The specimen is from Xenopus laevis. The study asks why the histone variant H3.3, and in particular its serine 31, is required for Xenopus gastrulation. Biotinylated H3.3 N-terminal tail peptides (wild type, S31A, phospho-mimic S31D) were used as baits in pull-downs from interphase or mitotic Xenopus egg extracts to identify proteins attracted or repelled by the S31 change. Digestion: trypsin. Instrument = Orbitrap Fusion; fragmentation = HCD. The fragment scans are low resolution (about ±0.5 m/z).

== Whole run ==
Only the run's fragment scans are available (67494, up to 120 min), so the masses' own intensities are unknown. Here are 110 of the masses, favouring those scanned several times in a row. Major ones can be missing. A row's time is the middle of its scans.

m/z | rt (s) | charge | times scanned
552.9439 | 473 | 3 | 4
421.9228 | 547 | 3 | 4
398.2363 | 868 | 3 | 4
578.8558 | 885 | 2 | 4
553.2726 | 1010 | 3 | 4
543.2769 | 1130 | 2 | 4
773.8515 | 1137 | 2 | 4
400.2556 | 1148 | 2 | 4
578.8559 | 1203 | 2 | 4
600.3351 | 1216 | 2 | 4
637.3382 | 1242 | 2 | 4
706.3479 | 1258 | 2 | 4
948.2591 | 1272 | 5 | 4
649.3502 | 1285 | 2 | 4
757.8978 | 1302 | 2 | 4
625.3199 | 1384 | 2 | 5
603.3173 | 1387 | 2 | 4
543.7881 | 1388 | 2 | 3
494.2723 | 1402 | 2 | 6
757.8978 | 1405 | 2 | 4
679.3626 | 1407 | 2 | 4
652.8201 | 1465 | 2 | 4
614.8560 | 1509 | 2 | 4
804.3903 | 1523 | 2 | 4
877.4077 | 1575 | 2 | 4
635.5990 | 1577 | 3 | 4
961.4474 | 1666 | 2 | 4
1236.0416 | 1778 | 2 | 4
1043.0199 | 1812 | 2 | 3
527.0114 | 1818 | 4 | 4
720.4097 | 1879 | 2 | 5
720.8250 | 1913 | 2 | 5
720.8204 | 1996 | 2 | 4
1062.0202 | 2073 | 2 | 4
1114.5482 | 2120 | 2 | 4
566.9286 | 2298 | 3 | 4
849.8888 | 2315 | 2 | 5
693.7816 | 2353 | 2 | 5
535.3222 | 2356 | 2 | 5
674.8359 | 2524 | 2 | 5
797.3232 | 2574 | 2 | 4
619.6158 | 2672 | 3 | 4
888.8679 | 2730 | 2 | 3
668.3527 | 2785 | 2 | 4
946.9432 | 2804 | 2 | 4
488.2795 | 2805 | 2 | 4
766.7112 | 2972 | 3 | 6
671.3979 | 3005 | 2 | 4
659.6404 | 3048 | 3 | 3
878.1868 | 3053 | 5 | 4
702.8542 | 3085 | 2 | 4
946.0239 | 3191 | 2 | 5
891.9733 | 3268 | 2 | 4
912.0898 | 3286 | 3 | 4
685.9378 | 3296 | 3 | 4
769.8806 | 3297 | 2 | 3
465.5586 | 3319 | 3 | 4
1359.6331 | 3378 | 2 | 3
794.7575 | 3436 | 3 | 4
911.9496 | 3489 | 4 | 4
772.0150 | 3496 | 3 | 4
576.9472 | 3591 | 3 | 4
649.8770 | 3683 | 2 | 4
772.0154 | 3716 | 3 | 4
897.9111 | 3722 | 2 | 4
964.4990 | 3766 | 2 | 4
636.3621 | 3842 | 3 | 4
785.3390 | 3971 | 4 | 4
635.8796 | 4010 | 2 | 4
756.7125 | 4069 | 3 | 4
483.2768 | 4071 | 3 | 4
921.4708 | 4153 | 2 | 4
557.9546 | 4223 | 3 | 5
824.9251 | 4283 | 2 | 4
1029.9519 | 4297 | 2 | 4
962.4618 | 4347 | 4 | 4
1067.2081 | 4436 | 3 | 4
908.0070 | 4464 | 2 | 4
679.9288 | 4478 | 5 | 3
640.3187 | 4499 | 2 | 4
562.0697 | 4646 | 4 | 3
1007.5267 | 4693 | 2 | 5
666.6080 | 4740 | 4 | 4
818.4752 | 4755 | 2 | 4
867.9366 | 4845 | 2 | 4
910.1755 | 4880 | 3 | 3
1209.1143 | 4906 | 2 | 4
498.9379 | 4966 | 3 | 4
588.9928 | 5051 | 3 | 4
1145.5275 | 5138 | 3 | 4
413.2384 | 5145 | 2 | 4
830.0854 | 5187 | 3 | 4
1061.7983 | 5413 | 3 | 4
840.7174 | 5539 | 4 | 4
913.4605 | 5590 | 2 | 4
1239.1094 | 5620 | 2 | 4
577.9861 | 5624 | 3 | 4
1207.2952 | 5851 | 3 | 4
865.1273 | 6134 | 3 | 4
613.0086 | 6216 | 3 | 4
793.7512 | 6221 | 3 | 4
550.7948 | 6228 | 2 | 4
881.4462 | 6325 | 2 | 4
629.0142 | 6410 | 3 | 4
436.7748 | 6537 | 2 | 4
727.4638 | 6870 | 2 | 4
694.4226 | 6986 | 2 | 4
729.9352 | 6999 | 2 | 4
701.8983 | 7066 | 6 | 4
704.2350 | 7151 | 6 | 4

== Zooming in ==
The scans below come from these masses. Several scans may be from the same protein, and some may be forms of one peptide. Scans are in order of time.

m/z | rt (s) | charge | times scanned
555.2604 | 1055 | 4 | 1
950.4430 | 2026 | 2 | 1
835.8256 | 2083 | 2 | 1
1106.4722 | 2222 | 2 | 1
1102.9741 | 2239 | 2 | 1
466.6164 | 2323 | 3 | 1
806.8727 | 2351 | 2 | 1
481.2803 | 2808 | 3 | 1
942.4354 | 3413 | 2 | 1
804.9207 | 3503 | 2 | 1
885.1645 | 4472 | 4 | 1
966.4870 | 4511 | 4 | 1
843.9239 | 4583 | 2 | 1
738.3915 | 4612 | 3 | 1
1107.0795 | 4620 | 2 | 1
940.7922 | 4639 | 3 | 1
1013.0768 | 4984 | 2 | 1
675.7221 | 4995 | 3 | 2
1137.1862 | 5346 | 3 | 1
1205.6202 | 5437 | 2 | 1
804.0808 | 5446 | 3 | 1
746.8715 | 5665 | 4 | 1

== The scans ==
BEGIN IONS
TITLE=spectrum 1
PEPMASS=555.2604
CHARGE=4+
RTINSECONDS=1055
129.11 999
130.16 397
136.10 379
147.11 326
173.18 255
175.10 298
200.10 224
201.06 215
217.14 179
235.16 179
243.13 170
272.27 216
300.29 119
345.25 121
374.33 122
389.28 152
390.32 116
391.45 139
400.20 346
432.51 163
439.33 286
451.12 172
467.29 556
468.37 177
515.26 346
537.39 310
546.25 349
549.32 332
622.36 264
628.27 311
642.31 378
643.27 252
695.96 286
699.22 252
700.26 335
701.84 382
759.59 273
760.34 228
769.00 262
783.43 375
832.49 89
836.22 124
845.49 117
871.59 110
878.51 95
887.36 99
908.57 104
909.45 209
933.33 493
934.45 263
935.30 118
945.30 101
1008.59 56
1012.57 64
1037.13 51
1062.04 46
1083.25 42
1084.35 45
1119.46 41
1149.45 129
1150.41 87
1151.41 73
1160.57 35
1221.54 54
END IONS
Fragment matches:
a1 129.11
imm. Y 136.10
y1 175.10
b2 272.27
y3-H2O 389.28
b3 400.20
y7++ 467.29
b5 642.31
b6 699.22
y13++ 760.34
y6 836.22
y7 933.33
y7 13C 934.45
y9 1149.45
y9 13C 1150.41
Call: RDQIEGPTTASEPYEHMTR (99%)
Protein: BAT2 N-terminal domain-containing protein (XELAEV_18025442mg, A0A974HLV1)

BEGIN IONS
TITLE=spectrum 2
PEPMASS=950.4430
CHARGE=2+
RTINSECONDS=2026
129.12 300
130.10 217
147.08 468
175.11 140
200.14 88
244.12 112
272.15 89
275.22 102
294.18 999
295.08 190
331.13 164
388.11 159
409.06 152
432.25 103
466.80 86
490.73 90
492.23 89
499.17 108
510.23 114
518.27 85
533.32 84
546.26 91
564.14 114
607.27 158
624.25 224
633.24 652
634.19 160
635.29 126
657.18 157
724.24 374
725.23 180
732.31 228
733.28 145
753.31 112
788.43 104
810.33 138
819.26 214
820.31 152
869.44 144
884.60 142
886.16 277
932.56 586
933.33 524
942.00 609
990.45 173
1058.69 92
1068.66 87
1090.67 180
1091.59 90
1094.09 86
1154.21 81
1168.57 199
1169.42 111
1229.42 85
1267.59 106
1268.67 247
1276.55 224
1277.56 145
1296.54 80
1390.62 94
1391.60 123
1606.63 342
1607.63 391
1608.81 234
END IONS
Fragment matches:
y1-H2O 129.12
y1 147.08
y2 294.18
y3 409.06
b8++ 466.80
y4-H2O 492.23
y4 510.23
b4 518.27
y5-NH3 607.27
y5 624.25
b5 633.24
b5 13C 634.19
b6 732.31
y6 753.31
y7 810.33
b7 819.26
b8 932.56
y11 1168.57
y11 13C 1169.42
y12 1267.59
b12 1276.55
b12 13C 1277.56
b13 1390.62
b15 1606.63
b15 13C 1607.63
Call: MRTEDVSLGTGENTDFK (99%)
Protein: RNA helicase (ddx20.L, A0A1L8HF67)

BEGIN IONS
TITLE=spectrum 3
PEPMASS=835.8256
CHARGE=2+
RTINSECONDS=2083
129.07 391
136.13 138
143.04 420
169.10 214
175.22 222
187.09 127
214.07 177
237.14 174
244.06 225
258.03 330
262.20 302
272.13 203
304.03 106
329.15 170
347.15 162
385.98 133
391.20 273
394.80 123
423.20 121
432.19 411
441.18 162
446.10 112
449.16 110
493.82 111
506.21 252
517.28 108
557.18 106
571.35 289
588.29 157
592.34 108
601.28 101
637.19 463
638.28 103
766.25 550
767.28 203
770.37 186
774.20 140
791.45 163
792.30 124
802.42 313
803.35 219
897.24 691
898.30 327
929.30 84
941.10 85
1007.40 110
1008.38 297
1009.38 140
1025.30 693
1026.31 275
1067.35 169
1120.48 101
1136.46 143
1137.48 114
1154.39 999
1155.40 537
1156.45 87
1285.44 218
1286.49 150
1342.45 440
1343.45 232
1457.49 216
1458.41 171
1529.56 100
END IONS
Fragment matches:
b2 143.04
y1 175.22
b3 214.07
y2-H2O 244.06
y2 262.20
b4 329.15
y3 391.20
y7++ 449.16
y4 506.21
b6 517.28
y5 637.19
y5 13C 638.28
y6 766.25
y6 13C 767.28
b8 774.20
y14-H2O++ 791.45
y7 897.24
y7 13C 898.30
y8-H2O 1007.40
y8-NH3 1008.38
y8-NH3 13C 1009.38
y8 1025.30
y8 13C 1026.31
y9 1154.39
y9 13C 1155.40
y10 1285.44
y10 13C 1286.49
y11 1342.45
y11 13C 1343.45
y12 1457.49
y12 13C 1458.41
Call: AAADGMEQMEMDESR (99%)
Protein: 26S proteasome regulatory subunit 8 (psmc5.S, Q6AZU7)

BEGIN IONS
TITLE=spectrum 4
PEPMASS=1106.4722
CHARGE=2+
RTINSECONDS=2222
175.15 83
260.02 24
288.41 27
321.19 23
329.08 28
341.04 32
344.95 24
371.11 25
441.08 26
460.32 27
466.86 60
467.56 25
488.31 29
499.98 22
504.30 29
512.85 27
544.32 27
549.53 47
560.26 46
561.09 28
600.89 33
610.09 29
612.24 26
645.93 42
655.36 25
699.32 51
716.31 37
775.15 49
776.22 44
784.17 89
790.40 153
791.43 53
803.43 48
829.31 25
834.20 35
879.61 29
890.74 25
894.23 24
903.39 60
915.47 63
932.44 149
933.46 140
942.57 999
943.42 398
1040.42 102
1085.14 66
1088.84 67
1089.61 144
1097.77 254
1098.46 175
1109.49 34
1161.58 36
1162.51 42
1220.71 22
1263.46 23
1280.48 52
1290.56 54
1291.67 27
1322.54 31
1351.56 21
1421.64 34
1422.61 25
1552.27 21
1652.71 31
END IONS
Compared with scan 3, the neutral mass is about 541.29 Da heavier. Shared peaks include that scan's b4 and y1. Shifted by that mass: that scan's y2 to 803.43 (y8 here), y3 to 932.44 (y9 here).
Fragment matches:
y1 175.15
b4 329.08
y6 560.26
y7-NH3 699.32
y7 716.31
y14++ 784.17
y8 803.43
y9-NH3 915.47
y9 932.44
y17++ 942.57
prec-H2O++ 1097.77
prec-NH3++ 1098.46
y11-NH3 1161.58
b12-NH3 1263.46
b12 1280.48
y12-NH3 1290.56
y12-NH3 13C 1291.67
y13-NH3 1421.64
y13-NH3 13C 1422.61
b15 1652.71
Call: AAADGMEQMEMDESRGGTGLR (90%)
Protein: 26S proteasome regulatory subunit 8 (psmc5.S, Q6AZU7)

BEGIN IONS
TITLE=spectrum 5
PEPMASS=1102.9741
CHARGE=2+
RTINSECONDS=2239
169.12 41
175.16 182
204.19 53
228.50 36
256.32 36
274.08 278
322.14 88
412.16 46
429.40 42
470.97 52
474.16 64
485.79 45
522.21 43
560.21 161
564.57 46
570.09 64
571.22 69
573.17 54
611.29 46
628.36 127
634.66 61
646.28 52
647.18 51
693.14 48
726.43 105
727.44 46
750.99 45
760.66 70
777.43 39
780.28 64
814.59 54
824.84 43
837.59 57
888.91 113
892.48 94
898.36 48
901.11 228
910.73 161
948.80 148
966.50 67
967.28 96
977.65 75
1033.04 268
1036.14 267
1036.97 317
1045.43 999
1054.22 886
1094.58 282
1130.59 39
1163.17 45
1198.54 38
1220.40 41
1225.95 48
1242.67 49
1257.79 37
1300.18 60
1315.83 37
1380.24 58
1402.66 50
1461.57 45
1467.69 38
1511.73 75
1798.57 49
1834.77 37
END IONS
Fragment matches: none
Call: unidentified

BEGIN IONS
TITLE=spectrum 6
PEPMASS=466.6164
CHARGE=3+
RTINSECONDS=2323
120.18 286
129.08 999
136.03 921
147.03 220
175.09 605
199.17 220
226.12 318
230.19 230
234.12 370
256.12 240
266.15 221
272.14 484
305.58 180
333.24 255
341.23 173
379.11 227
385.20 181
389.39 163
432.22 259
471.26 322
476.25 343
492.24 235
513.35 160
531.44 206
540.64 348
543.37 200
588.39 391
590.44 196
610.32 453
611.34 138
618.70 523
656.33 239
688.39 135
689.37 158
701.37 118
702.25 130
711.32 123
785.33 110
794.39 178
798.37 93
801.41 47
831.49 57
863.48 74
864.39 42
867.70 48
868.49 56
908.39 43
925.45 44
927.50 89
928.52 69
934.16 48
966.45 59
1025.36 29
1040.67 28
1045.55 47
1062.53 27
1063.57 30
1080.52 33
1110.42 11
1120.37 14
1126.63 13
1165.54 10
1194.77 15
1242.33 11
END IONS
Fragment matches:
y1-H2O 129.08
y1 147.03
b2 230.19
y2 234.12
y5++ 266.15
y3 333.24
b3-NH3 341.23
y4 432.22
b4 471.26
y5-H2O 513.35
y5 531.44
y6 588.39
y7 701.37
y9 927.50
b9 966.45
y10 1040.67
Call: TQKIPELGVVVSK (99%)
Protein: BAT2 N-terminal domain-containing protein (XELAEV_18025442mg, A0A974HLV1)

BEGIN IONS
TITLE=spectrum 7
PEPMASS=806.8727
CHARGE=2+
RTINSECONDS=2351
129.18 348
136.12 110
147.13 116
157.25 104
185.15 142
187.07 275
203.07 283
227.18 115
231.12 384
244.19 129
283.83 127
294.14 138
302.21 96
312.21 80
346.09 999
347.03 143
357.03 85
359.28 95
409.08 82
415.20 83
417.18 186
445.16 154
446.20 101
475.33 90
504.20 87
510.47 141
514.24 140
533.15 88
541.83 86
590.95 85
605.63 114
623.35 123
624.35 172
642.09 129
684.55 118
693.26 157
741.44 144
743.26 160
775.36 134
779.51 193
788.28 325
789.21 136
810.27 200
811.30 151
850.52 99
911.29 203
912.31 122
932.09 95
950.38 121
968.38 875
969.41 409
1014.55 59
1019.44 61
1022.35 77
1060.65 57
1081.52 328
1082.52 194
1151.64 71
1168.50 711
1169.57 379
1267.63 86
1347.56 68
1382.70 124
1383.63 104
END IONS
Compared with scan 2, this peptide measures about 287.14 Da lighter. The peaks in common include that scan's y1, y2, y3, y5, y7, y11 and y12. Moved by the same mass: that scan's b4 to 231.12 (b2 here), b5 to 346.09 (b3 here), b6 to 445.16 (b4 here).
Fragment matches:
y1-H2O 129.18
y1 147.13
a2 203.07
b2 231.12
y2 294.14
b3 346.09
y3 409.08
a4 417.18
b4 445.16
a5 504.20
b5-H2O 514.24
y5 624.35
a8 775.36
y7 810.27
y8 911.29
y8 13C 912.31
y9-H2O 950.38
y9 968.38
y9 13C 969.41
y10 1081.52
y10 13C 1082.52
y11-NH3 1151.64
y11 1168.50
y11 13C 1169.57
y12 1267.63
y13 1382.70
y13 13C 1383.63
Call: TEDVSLGTGENTDFK (99%)
Protein: RNA helicase (ddx20.L, A0A1L8HF67)

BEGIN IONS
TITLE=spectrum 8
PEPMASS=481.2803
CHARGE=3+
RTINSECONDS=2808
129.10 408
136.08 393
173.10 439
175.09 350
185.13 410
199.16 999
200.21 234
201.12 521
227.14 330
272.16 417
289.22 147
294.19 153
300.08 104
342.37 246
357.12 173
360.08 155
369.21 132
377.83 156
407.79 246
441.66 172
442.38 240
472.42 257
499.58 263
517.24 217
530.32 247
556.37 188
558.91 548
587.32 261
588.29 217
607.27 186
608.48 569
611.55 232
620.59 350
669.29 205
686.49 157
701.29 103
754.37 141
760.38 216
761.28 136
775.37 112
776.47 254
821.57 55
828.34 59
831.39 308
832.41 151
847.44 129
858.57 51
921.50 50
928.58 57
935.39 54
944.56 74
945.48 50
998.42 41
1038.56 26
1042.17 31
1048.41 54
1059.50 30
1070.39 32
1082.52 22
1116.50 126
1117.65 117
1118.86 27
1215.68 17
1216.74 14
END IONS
Fragment matches:
y1-H2O 129.10
a2 199.16
y2-NH3 201.12
b2 227.14
y3 289.22
y5 517.24
y10++ 530.32
y11++ 558.91
y12++ 608.48
b6 611.55
y7 760.38
y7 13C 761.28
y8 831.39
y8 13C 832.41
y9 944.56
y9 13C 945.48
y10 1059.50
y11 1116.50
y12 1215.68
y12 13C 1216.74
Call: IIVGDLADKVEAAK (99%)
Protein: Splicing factor 45 (MGC84102, Q3KQE6)

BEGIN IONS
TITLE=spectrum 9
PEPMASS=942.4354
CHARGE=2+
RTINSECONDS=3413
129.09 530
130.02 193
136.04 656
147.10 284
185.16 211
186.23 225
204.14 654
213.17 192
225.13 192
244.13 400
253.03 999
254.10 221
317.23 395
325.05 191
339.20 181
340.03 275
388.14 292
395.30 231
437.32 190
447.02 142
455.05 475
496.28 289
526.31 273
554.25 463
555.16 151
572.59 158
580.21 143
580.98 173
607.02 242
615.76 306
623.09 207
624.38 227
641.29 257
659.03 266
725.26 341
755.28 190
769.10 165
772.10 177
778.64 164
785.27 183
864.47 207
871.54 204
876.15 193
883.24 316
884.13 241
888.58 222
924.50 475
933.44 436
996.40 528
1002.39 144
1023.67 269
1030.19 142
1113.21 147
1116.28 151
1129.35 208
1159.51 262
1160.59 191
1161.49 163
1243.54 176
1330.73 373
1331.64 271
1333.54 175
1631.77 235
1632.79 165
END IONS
Fragment matches:
y1-H2O 129.09
imm. Y 136.04
y1 147.10
y2 204.14
a2 225.13
b2 253.03
y3 317.23
b3 340.03
y4 388.14
b4 455.05
a5 526.31
b5 554.25
b5 13C 555.16
b10++ 580.21
b11++ 615.76
b6-H2O 623.09
b6 641.29
y7 725.26
b7 755.28
b8 883.24
y8 888.58
prec-H2O++ 933.44
b9 996.40
y10 1129.35
b10 1159.51
b10 13C 1160.59
y11 1243.54
y12 1330.73
y12 13C 1331.64
b12 1333.54
y15 1631.77
y15 13C 1632.79
Call: DHSDVSNQLYACYAIGK (99%)
Protein: Vacuolar proton pump subunit B (atp6v1b2.S, Q7ZTJ4)

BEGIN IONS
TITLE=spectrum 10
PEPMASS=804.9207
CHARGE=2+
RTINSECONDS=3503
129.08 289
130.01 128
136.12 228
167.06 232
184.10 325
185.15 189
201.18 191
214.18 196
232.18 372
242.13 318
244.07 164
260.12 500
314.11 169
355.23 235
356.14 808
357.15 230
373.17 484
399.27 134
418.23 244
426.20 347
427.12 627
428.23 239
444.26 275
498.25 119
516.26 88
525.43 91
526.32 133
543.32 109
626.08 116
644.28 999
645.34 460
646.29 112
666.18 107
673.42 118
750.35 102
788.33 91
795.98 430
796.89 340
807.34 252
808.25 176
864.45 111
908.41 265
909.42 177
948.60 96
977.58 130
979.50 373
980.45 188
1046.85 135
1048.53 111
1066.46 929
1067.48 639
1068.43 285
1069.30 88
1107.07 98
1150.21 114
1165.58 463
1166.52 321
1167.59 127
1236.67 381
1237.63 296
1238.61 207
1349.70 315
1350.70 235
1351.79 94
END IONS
Fragment matches:
y1-H2O 129.08
imm. Y 136.12
a2 232.18
b2-H2O 242.13
b2 260.12
b3-H2O 355.23
b3-NH3 356.14
b3-NH3 13C 357.15
b3 373.17
y4 418.23
b4-H2O 426.20
b4-NH3 427.12
b4-NH3 13C 428.23
b4 444.26
b5-NH3 526.32
b5 543.32
y6 644.28
y6 13C 645.34
prec-H2O++ 795.98
y7 807.34
y8 908.41
y8 13C 909.42
y9 979.50
y9 13C 980.45
y10-H2O 1048.53
y10 1066.46
y10 13C 1067.48
y11 1165.58
y11 13C 1166.52
y12 1236.67
y12 13C 1237.63
y13 1349.70
y13 13C 1350.70
Call: QMLAVSATYPESLAK (99%)
Protein: RNA helicase (ddx20.L, A0A1L8HF67)

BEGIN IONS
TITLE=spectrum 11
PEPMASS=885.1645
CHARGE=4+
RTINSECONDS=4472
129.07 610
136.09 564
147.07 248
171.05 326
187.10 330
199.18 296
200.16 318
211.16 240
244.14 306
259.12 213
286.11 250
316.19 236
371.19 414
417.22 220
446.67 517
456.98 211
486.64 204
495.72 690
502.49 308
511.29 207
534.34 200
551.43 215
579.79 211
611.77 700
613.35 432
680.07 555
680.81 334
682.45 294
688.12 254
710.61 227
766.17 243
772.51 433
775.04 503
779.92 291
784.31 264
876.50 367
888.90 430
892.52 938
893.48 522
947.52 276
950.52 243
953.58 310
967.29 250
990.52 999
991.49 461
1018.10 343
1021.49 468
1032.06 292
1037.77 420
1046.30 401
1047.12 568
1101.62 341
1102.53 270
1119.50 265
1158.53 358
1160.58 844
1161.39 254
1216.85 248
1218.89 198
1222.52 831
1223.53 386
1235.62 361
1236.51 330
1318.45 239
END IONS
Fragment matches:
y1-H2O 129.07
imm. Y 136.09
y1 147.07
a2 171.05
b2 199.18
b4 371.19
y8++ 495.72
y9-H3PO4++ 511.29
b5 534.34
y5 613.35
y6-H3PO4 682.45
b14++ 775.04
b16++ 888.90
y8-H3PO4 or y23+++ 892.52
b17++ 953.58
y8 990.52
y8 13C 991.49
b18++ 1018.10
b19++ 1046.30
y9 1119.50
b21++ 1160.58
y11-H3PO4 1235.62
y11-H3PO4 13C 1236.51
Call: PTGDYDSKPSWADQVEEEGIDVEPLS[Phospho]PQIKK (95%)
Protein: Eukaryotic translation initiation factor 3 subunit G-B (eif3g-b, Q641B2)

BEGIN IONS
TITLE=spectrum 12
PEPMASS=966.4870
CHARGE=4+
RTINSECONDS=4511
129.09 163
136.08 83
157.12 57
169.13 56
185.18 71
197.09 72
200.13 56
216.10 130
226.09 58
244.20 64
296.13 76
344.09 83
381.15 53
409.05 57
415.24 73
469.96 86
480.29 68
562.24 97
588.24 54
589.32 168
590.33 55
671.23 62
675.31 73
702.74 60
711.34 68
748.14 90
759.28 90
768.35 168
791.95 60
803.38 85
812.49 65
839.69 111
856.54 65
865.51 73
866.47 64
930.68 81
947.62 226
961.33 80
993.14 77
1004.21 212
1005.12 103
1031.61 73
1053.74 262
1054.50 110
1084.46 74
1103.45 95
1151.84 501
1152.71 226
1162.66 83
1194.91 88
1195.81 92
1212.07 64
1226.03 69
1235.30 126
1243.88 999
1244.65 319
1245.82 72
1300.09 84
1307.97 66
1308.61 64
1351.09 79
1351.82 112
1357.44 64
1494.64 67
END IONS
Fragment matches:
y1-H2O 129.09
y2-H2O 200.13
b2 216.10
b3 344.09
b4 415.24
y8++ 469.96
b5 562.24
b6 675.31
y20+++ 702.74
y6 711.34
y13++ 748.14
y22+++ 768.35
b7 803.38
y18++ 947.62
y19++ 1004.21
b9 1031.61
y20++ 1053.74
y21++ 1103.45
y22++ 1151.84
b10 1162.66
y23++ 1194.91
y24++ 1243.88
y25++ 1307.97
y26++ 1351.09
y13 1494.64
Call: SQQAFLQNNMSQPSPVVLSGAALHNFSAVQHQDLAK (99%)
Protein: BAT2 N-terminal domain-containing protein (XELAEV_18025442mg, A0A974HLV1)

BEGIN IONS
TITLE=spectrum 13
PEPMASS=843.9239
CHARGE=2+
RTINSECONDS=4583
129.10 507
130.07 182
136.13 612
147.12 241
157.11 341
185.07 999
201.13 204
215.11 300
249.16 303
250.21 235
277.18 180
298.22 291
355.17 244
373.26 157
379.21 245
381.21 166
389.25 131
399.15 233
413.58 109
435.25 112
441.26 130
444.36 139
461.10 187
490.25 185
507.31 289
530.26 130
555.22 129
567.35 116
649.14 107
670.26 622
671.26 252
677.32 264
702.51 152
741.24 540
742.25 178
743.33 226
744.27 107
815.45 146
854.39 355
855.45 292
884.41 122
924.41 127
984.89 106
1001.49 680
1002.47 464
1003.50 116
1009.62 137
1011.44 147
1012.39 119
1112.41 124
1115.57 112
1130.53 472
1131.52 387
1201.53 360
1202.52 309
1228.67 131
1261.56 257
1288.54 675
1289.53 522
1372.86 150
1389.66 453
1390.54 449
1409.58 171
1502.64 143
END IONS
Fragment matches:
y1-H2O 129.10
imm. Y 136.13
y1 147.12
a2 157.11
b2 185.07
b3 298.22
y3 379.21
b4-H2O 381.21
b4 399.15
y4-NH3 490.25
y4 507.31
y5 670.26
y5 13C 671.26
y6 741.24
y6 13C 742.25
b8-H2O 815.45
y7 854.39
y8 1001.49
y8 13C 1002.47
y9 1130.53
y9 13C 1131.52
y10 1201.53
y10 13C 1202.52
y11 1288.54
y11 13C 1289.53
y12 1389.66
y12 13C 1390.54
y13 1502.64
Call: LALTSAEFLAYQCEK (99%)
Protein: Vacuolar proton pump subunit B (atp6v1b2.S, Q7ZTJ4)

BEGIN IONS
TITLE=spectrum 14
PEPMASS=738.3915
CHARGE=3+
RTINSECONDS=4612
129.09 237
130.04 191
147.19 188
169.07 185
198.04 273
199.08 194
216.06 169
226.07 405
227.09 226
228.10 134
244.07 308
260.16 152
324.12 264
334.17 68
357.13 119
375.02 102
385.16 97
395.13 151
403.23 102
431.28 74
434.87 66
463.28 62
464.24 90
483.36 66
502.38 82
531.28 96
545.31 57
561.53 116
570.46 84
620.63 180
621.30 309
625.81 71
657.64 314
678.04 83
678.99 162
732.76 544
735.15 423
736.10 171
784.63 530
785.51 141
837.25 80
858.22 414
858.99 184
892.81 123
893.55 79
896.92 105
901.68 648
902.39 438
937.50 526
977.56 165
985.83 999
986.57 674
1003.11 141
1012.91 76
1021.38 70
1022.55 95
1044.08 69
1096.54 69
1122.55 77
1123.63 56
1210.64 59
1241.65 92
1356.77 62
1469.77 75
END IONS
Fragment matches:
y1-H2O 129.09
y1 147.19
a2 or y4++ 216.06
b2-H2O 226.07
b2 244.07
y2 260.16
b3-NH3 324.12
y3-NH3 357.13
b4-NH3 395.13
y4 431.28
y5 545.31
y10-H2O++ 561.53
y10++ 570.46
y11++ 621.30
y18+++ 657.64
prec-H2O+++ 732.76
y13++ 735.15
y14++ 784.63
y15++ or b8 858.22
y16++ 901.68
y17++ 937.50
b18++ 977.56
y18++ 985.83
y10-NH3 1122.55
y10-NH3 13C 1123.63
Call: QDPASFVLDTPREVINGNIK (98%)
Protein: Eukaryotic translation initiation factor 3 subunit G-B (eif3g-b, Q641B2)

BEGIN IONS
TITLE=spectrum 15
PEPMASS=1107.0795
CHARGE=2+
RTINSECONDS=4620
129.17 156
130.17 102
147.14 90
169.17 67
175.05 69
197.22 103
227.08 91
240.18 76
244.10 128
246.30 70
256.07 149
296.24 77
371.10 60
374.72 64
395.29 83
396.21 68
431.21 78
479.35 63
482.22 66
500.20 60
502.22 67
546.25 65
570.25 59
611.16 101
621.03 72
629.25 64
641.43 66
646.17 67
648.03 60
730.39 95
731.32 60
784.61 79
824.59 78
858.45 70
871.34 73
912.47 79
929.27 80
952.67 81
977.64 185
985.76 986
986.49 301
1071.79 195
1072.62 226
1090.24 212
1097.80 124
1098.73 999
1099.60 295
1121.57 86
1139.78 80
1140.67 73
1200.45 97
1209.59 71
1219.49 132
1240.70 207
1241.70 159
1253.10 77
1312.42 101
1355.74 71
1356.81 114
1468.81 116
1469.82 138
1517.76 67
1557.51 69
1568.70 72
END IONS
The same neutral mass as scan 14, in a different charge state and at about the same time. The peaks in common include scan 14's b2, b18++, y1, y4, y10++, y11++, y14++ and y18++.
Fragment matches:
y1-H2O 129.17
y1 147.14
b2-NH3 227.08
b2 244.10
b4-NH3 395.29
y4 431.21
b5-NH3 482.22
y10++ 570.25
y11++ 621.03
b6-NH3 629.25
y6-NH3 641.43
b6 646.17
y14++ 784.61
b8 858.45
b18++ 977.64
y18++ 985.76
y10-H2O 1121.57
y10 1139.78
y10 13C 1140.67
y11 1240.70
y11 13C 1241.70
y12 1355.74
y13 1468.81
Call: QDPASFVLDTPREVINGNIK (99%)
Protein: Eukaryotic translation initiation factor 3 subunit G-B (eif3g-b, Q641B2)

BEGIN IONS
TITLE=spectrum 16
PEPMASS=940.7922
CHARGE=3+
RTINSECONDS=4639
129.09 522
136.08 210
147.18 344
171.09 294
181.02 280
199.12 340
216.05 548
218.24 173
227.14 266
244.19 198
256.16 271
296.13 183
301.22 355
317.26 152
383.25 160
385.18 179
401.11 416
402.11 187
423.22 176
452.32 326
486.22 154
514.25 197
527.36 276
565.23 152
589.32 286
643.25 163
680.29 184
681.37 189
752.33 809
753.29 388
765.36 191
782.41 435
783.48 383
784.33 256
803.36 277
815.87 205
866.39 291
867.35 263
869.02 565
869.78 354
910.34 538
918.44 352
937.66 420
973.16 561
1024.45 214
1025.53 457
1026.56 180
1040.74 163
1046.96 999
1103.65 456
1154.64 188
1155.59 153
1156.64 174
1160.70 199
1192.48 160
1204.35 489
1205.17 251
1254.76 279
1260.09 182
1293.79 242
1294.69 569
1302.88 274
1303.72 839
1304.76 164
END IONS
Fragment matches:
y1-H2O 129.09
y1 147.18
b2 216.05
y2 218.24
b3-NH3 296.13
y3 317.26
y5 527.36
b11++ 589.32
y8-NH3 or y14++ 765.36
y8 782.41
y22+++ 803.36
y24+++ 869.02
y9 910.34
y17++ 937.66
y18++ 973.16
y10 1025.53
y10 13C 1026.56
y19++ 1046.96
y21++ 1160.70
y22++ 1204.35
y23++ 1254.76
Call: SQPTSDLFADDDDLFQDKPSAPIVAK (99%)
Protein: WASH complex subunit 2A isoform X1 (washc2a.L, A0A1L8FJV6)

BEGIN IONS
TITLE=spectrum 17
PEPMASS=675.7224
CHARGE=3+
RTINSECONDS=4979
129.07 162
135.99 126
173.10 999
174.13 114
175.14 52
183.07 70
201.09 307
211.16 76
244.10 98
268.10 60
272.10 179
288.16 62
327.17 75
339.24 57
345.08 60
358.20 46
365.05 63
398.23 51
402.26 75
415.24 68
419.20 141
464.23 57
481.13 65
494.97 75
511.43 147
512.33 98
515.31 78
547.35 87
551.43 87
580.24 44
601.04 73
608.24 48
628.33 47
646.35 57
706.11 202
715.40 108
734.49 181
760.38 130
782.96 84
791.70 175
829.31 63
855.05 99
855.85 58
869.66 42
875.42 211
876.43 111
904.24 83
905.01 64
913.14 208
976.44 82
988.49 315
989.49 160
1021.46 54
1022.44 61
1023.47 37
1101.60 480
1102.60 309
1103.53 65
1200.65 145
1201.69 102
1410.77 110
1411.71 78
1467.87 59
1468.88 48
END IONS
Fragment matches:
a2 173.10
b2-H2O 183.07
b2 201.09
y2 272.10
b3 288.16
b4-H2O 327.17
b4 345.08
y3 419.20
y8++ 494.97
y4 547.35
y9++ 551.43
y10++ 601.04
y5-H2O 628.33
y5 646.35
y12++ 706.11
y13++ 734.49
y6 760.38
y14++ 791.70
y16++ 869.66
y7 875.42
y7 13C 876.43
y17++ 913.14
y8 988.49
y8 13C 989.49
y9 1101.60
y9 13C 1102.60
y10 1200.65
y10 13C 1201.69
y12 1410.77
y12 13C 1411.71
y13 1467.87
y13 13C 1468.88
Call: TVSGVNGPLVILDNVKFPR (99%)
Protein: Vacuolar proton pump subunit B (atp6v1b2.S, Q7ZTJ4)

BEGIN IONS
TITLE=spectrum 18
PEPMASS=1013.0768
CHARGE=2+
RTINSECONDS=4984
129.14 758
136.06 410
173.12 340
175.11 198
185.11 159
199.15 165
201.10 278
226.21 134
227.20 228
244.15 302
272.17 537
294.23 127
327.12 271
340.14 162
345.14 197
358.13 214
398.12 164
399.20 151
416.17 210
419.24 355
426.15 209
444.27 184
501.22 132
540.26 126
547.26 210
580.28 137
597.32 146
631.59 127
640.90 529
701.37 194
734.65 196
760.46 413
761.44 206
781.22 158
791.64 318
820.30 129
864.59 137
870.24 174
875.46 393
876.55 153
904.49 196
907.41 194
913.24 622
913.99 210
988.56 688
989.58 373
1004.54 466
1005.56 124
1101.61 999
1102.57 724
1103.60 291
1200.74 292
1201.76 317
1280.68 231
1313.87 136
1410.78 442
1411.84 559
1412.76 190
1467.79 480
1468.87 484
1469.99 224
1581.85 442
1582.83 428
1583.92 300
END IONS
The same neutral mass as scan 17, in a different charge state and at about the same time. Recurring here: scan 17's y8, y9, y10, y12, y13, y13++, y14++ and y17++.
Fragment matches:
a2 173.12
y1 175.11
b2 201.10
y2 272.17
b4-H2O 327.12
b4 345.14
a5 416.17
y3 419.24
b5-H2O 426.15
b5 444.27
b6-H2O 540.26
y4 547.26
b7-H2O 597.32
y13++ 734.65
y6 760.46
y6 13C 761.44
y14++ 791.64
y7 875.46
y7 13C 876.55
b10-NH3 907.41
y17++ 913.24
y8 988.56
y8 13C 989.58
prec-H2O++ 1004.54
y9 1101.61
y9 13C 1102.57
y10 1200.74
y11 1313.87
y12 1410.78
y13 1467.79
y13 13C 1468.87
y14 1581.85
y14 13C 1582.83
Call: TVSGVNGPLVILDNVKFPR (99%)
Protein: Vacuolar proton pump subunit B (atp6v1b2.S, Q7ZTJ4)

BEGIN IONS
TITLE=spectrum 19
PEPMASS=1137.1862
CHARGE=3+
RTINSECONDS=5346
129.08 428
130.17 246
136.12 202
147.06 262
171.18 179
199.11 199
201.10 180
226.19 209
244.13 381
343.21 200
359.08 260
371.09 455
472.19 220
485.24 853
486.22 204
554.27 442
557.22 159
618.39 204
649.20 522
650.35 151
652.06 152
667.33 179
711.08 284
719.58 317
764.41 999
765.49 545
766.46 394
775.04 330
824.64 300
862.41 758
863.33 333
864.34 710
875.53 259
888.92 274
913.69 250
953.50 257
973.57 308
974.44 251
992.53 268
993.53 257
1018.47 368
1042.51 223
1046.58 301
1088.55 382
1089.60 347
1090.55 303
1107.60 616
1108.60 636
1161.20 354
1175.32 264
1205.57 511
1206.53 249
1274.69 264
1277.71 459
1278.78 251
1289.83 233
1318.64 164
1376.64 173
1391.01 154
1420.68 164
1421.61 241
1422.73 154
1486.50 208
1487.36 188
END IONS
Relative to scan 11, the neutral mass is about 128.09 Da lighter. Shared peaks include scan 11's b2, b4, b14++, b16++, b17++, b19++ and y1. Shifted by that mass: scan 11's y5 to 485.24 (y4 here), y8 to 862.41 (y7 here).
Fragment matches:
y1-H2O 129.08
imm. Y 136.12
y1 147.06
a2 171.18
b2 199.11
b4 371.09
y4 485.24
y4 13C 486.22
y5-H3PO4 554.27
b6 649.20
b6 13C 650.35
y6-H3PO4 667.33
b13++ 711.08
y7-H3PO4 764.41
y7-H3PO4 13C 765.49
b14++ 775.04
b15++ 824.64
y7 862.41
y7 13C 863.33
b8 864.34
b16++ 888.92
b17++ 953.50
y9-H3PO4 992.53
b19++ 1046.58
y19++ 1088.55
y9 1090.55
y10-H3PO4 1107.60
y10 1205.57
b23++ 1274.69
y12-H3PO4 1277.71
y12-H3PO4 13C 1278.78
y11 1318.64
b13 1420.68
Call: PTGDYDSKPSWADQVEEEGIDVEPLS[Phospho]PQIK (98%)
Protein: Eukaryotic translation initiation factor 3 subunit G-B (eif3g-b, Q641B2)

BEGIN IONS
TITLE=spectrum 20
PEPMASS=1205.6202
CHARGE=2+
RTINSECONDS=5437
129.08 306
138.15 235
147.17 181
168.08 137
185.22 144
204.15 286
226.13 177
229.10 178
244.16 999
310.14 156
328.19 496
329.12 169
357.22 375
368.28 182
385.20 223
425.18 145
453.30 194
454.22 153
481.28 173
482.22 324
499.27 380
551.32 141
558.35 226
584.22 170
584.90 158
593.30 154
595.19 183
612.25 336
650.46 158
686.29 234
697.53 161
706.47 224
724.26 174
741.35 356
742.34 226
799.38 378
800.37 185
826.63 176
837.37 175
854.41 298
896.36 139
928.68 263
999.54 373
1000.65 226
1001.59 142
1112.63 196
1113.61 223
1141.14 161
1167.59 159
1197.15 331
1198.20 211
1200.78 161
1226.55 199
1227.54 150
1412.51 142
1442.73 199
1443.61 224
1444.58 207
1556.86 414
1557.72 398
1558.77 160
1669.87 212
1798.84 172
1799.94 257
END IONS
Fragment matches:
y1-H2O 129.08
y1 147.17
y2-H2O 226.13
b2 229.10
y2 244.16
b3-H2O 310.14
b3 328.19
y3 357.22
b4 385.20
b5-H2O 481.28
b5-NH3 482.22
b5 499.27
y5 558.35
a6 584.22
b6-NH3 595.19
b6 612.25
y6 686.29
b7-NH3 724.26
b7 741.35
y7 799.38
y7 13C 800.37
b8-NH3 837.37
b8 854.41
y8 928.68
y9 999.54
y9 13C 1000.65
y10 1112.63
b11-NH3 1167.59
y11 1226.55
y11 13C 1227.54
y13 1442.73
y13 13C 1443.61
y14 1556.86
y14 13C 1557.72
y15 1669.87
y16 1798.84
Call: MPVGNIEINSENLAELQNSLPK (99%)
Protein: RNA helicase (ddx20.L, A0A1L8HF67)

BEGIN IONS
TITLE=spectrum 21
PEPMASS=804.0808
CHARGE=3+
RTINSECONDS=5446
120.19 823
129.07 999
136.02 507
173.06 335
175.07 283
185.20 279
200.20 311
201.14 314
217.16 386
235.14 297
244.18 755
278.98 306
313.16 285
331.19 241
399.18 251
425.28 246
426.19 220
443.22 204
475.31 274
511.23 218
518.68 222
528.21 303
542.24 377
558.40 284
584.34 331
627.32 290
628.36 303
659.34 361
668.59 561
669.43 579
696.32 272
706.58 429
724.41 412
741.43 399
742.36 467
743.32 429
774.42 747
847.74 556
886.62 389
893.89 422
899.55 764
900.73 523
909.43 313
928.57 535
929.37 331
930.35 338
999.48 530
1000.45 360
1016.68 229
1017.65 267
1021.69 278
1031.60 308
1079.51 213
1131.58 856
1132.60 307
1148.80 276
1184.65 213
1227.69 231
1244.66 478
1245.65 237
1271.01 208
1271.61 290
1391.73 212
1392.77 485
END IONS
Same neutral mass as scan 20, at another charge and at about the same time. The peaks in common include that scan's b7, y2, y5, y8 and y9.
Fragment matches:
y1-H2O 129.07
a2 201.14
y2 244.18
y5 558.40
b13++ 706.58
b7 741.43
b14++ 742.36
y8 928.57
y8 13C 929.37
y9 999.48
y9 13C 1000.45
b11 1184.65
Call: MPVGNIEINSENLAELQNSLPK (90%)
Protein: RNA helicase (ddx20.L, A0A1L8HF67)

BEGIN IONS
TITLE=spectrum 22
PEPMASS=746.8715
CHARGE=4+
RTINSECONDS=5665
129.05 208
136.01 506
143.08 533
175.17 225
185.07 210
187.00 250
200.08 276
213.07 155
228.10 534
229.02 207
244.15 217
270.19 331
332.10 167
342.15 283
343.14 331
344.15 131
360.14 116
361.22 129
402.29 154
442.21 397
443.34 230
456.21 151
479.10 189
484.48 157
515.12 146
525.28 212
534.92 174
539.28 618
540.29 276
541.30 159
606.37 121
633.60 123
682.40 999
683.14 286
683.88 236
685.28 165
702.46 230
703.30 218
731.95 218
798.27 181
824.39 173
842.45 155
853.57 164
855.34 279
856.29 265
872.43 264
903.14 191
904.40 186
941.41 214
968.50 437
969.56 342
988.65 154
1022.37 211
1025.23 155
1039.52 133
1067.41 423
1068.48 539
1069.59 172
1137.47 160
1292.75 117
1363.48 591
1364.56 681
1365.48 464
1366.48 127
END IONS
Fragment matches:
imm. Y 136.01
a2 143.08
y1 175.17
y4 606.37
y10++ 682.40
y11++ 731.95
b8 855.34
y14++ 903.14
b9 968.50
b9 13C 969.56
y7 1022.37
a10 1039.52
b10 1067.41
y8 1137.47
y10 1363.48
Call: GIDAERVNLVINLDVPEDWETYMHR (99%)
Protein: RNA helicase (ddx20.L, A0A1L8HF67)

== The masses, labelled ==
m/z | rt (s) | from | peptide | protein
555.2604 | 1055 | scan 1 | RDQIEGPTTASEPYEHMTR | BAT2 N-terminal domain-containing protein (A0A974HLV1)
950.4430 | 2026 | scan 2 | MRTEDVSLGTGENTDFK | ddx20.L
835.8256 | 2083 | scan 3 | AAADGMEQMEMDESR | psmc5.S
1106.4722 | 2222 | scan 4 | AAADGMEQMEMDESRGGTGLR | psmc5.S
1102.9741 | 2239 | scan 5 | unknown | -
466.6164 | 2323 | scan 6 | TQKIPELGVVVSK | BAT2 N-terminal domain-containing protein (A0A974HLV1)
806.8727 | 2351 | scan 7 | TEDVSLGTGENTDFK | ddx20.L
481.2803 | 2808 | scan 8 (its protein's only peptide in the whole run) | IIVGDLADKVEAAK | Splicing factor 45 (Q3KQE6) (rests on one peptide)
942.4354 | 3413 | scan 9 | DHSDVSNQLYACYAIGK | atp6v1b2.S
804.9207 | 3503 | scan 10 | QMLAVSATYPESLAK | ddx20.L
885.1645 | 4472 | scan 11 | PTGDYDSKPSWADQVEEEGIDVEPLS[Phospho]PQIKK | eif3g-b
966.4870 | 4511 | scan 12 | SQQAFLQNNMSQPSPVVLSGAALHNFSAVQHQDLAK | BAT2 N-terminal domain-containing protein (A0A974HLV1)
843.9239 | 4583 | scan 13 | LALTSAEFLAYQCEK | atp6v1b2.S
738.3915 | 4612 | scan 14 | QDPASFVLDTPREVINGNIK | eif3g-b
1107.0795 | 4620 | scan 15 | QDPASFVLDTPREVINGNIK | eif3g-b
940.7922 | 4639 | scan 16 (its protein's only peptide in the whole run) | SQPTSDLFADDDDLFQDKPSAPIVAK | washc2a.L (rests on one peptide)
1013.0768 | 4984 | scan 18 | TVSGVNGPLVILDNVKFPR | atp6v1b2.S
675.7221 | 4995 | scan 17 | TVSGVNGPLVILDNVKFPR | atp6v1b2.S
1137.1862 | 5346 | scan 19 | PTGDYDSKPSWADQVEEEGIDVEPLS[Phospho]PQIK | eif3g-b
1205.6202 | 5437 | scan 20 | MPVGNIEINSENLAELQNSLPK | ddx20.L
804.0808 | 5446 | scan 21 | MPVGNIEINSENLAELQNSLPK | ddx20.L
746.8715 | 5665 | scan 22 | GIDAERVNLVINLDVPEDWETYMHR | ddx20.L

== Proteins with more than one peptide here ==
- Scans 1, 6 and 12: 3 peptides of BAT2 N-terminal domain-containing protein (XELAEV_18025442mg, A0A974HLV1). These scans cover residues 802-820, 1968-1980 and 2353-2388 of its 2788 residues.
- Scans 2, 7, 10, 20, 21 and 22: 5 peptides of RNA helicase (ddx20.L, A0A1L8HF67). These scans cover residues 10-26, 199-213, 333-357 and 497-518 of its 775 residues.
- Scans 3 and 4: 2 peptides of 26S proteasome regulatory subunit 8 (psmc5.S, Q6AZU7). These scans cover residues 9-29 of its 414 residues.
- Scans 9, 13, 17 and 18: 3 peptides of Vacuolar proton pump subunit B (atp6v1b2.S, Q7ZTJ4). These scans cover residues 48-66, 276-290 and 413-429 of its 511 residues.
- Scans 11, 14, 15 and 19: 3 peptides of Eukaryotic translation initiation factor 3 subunit G-B (eif3g-b, Q641B2). These scans cover residues 2-52 of its 308 residues.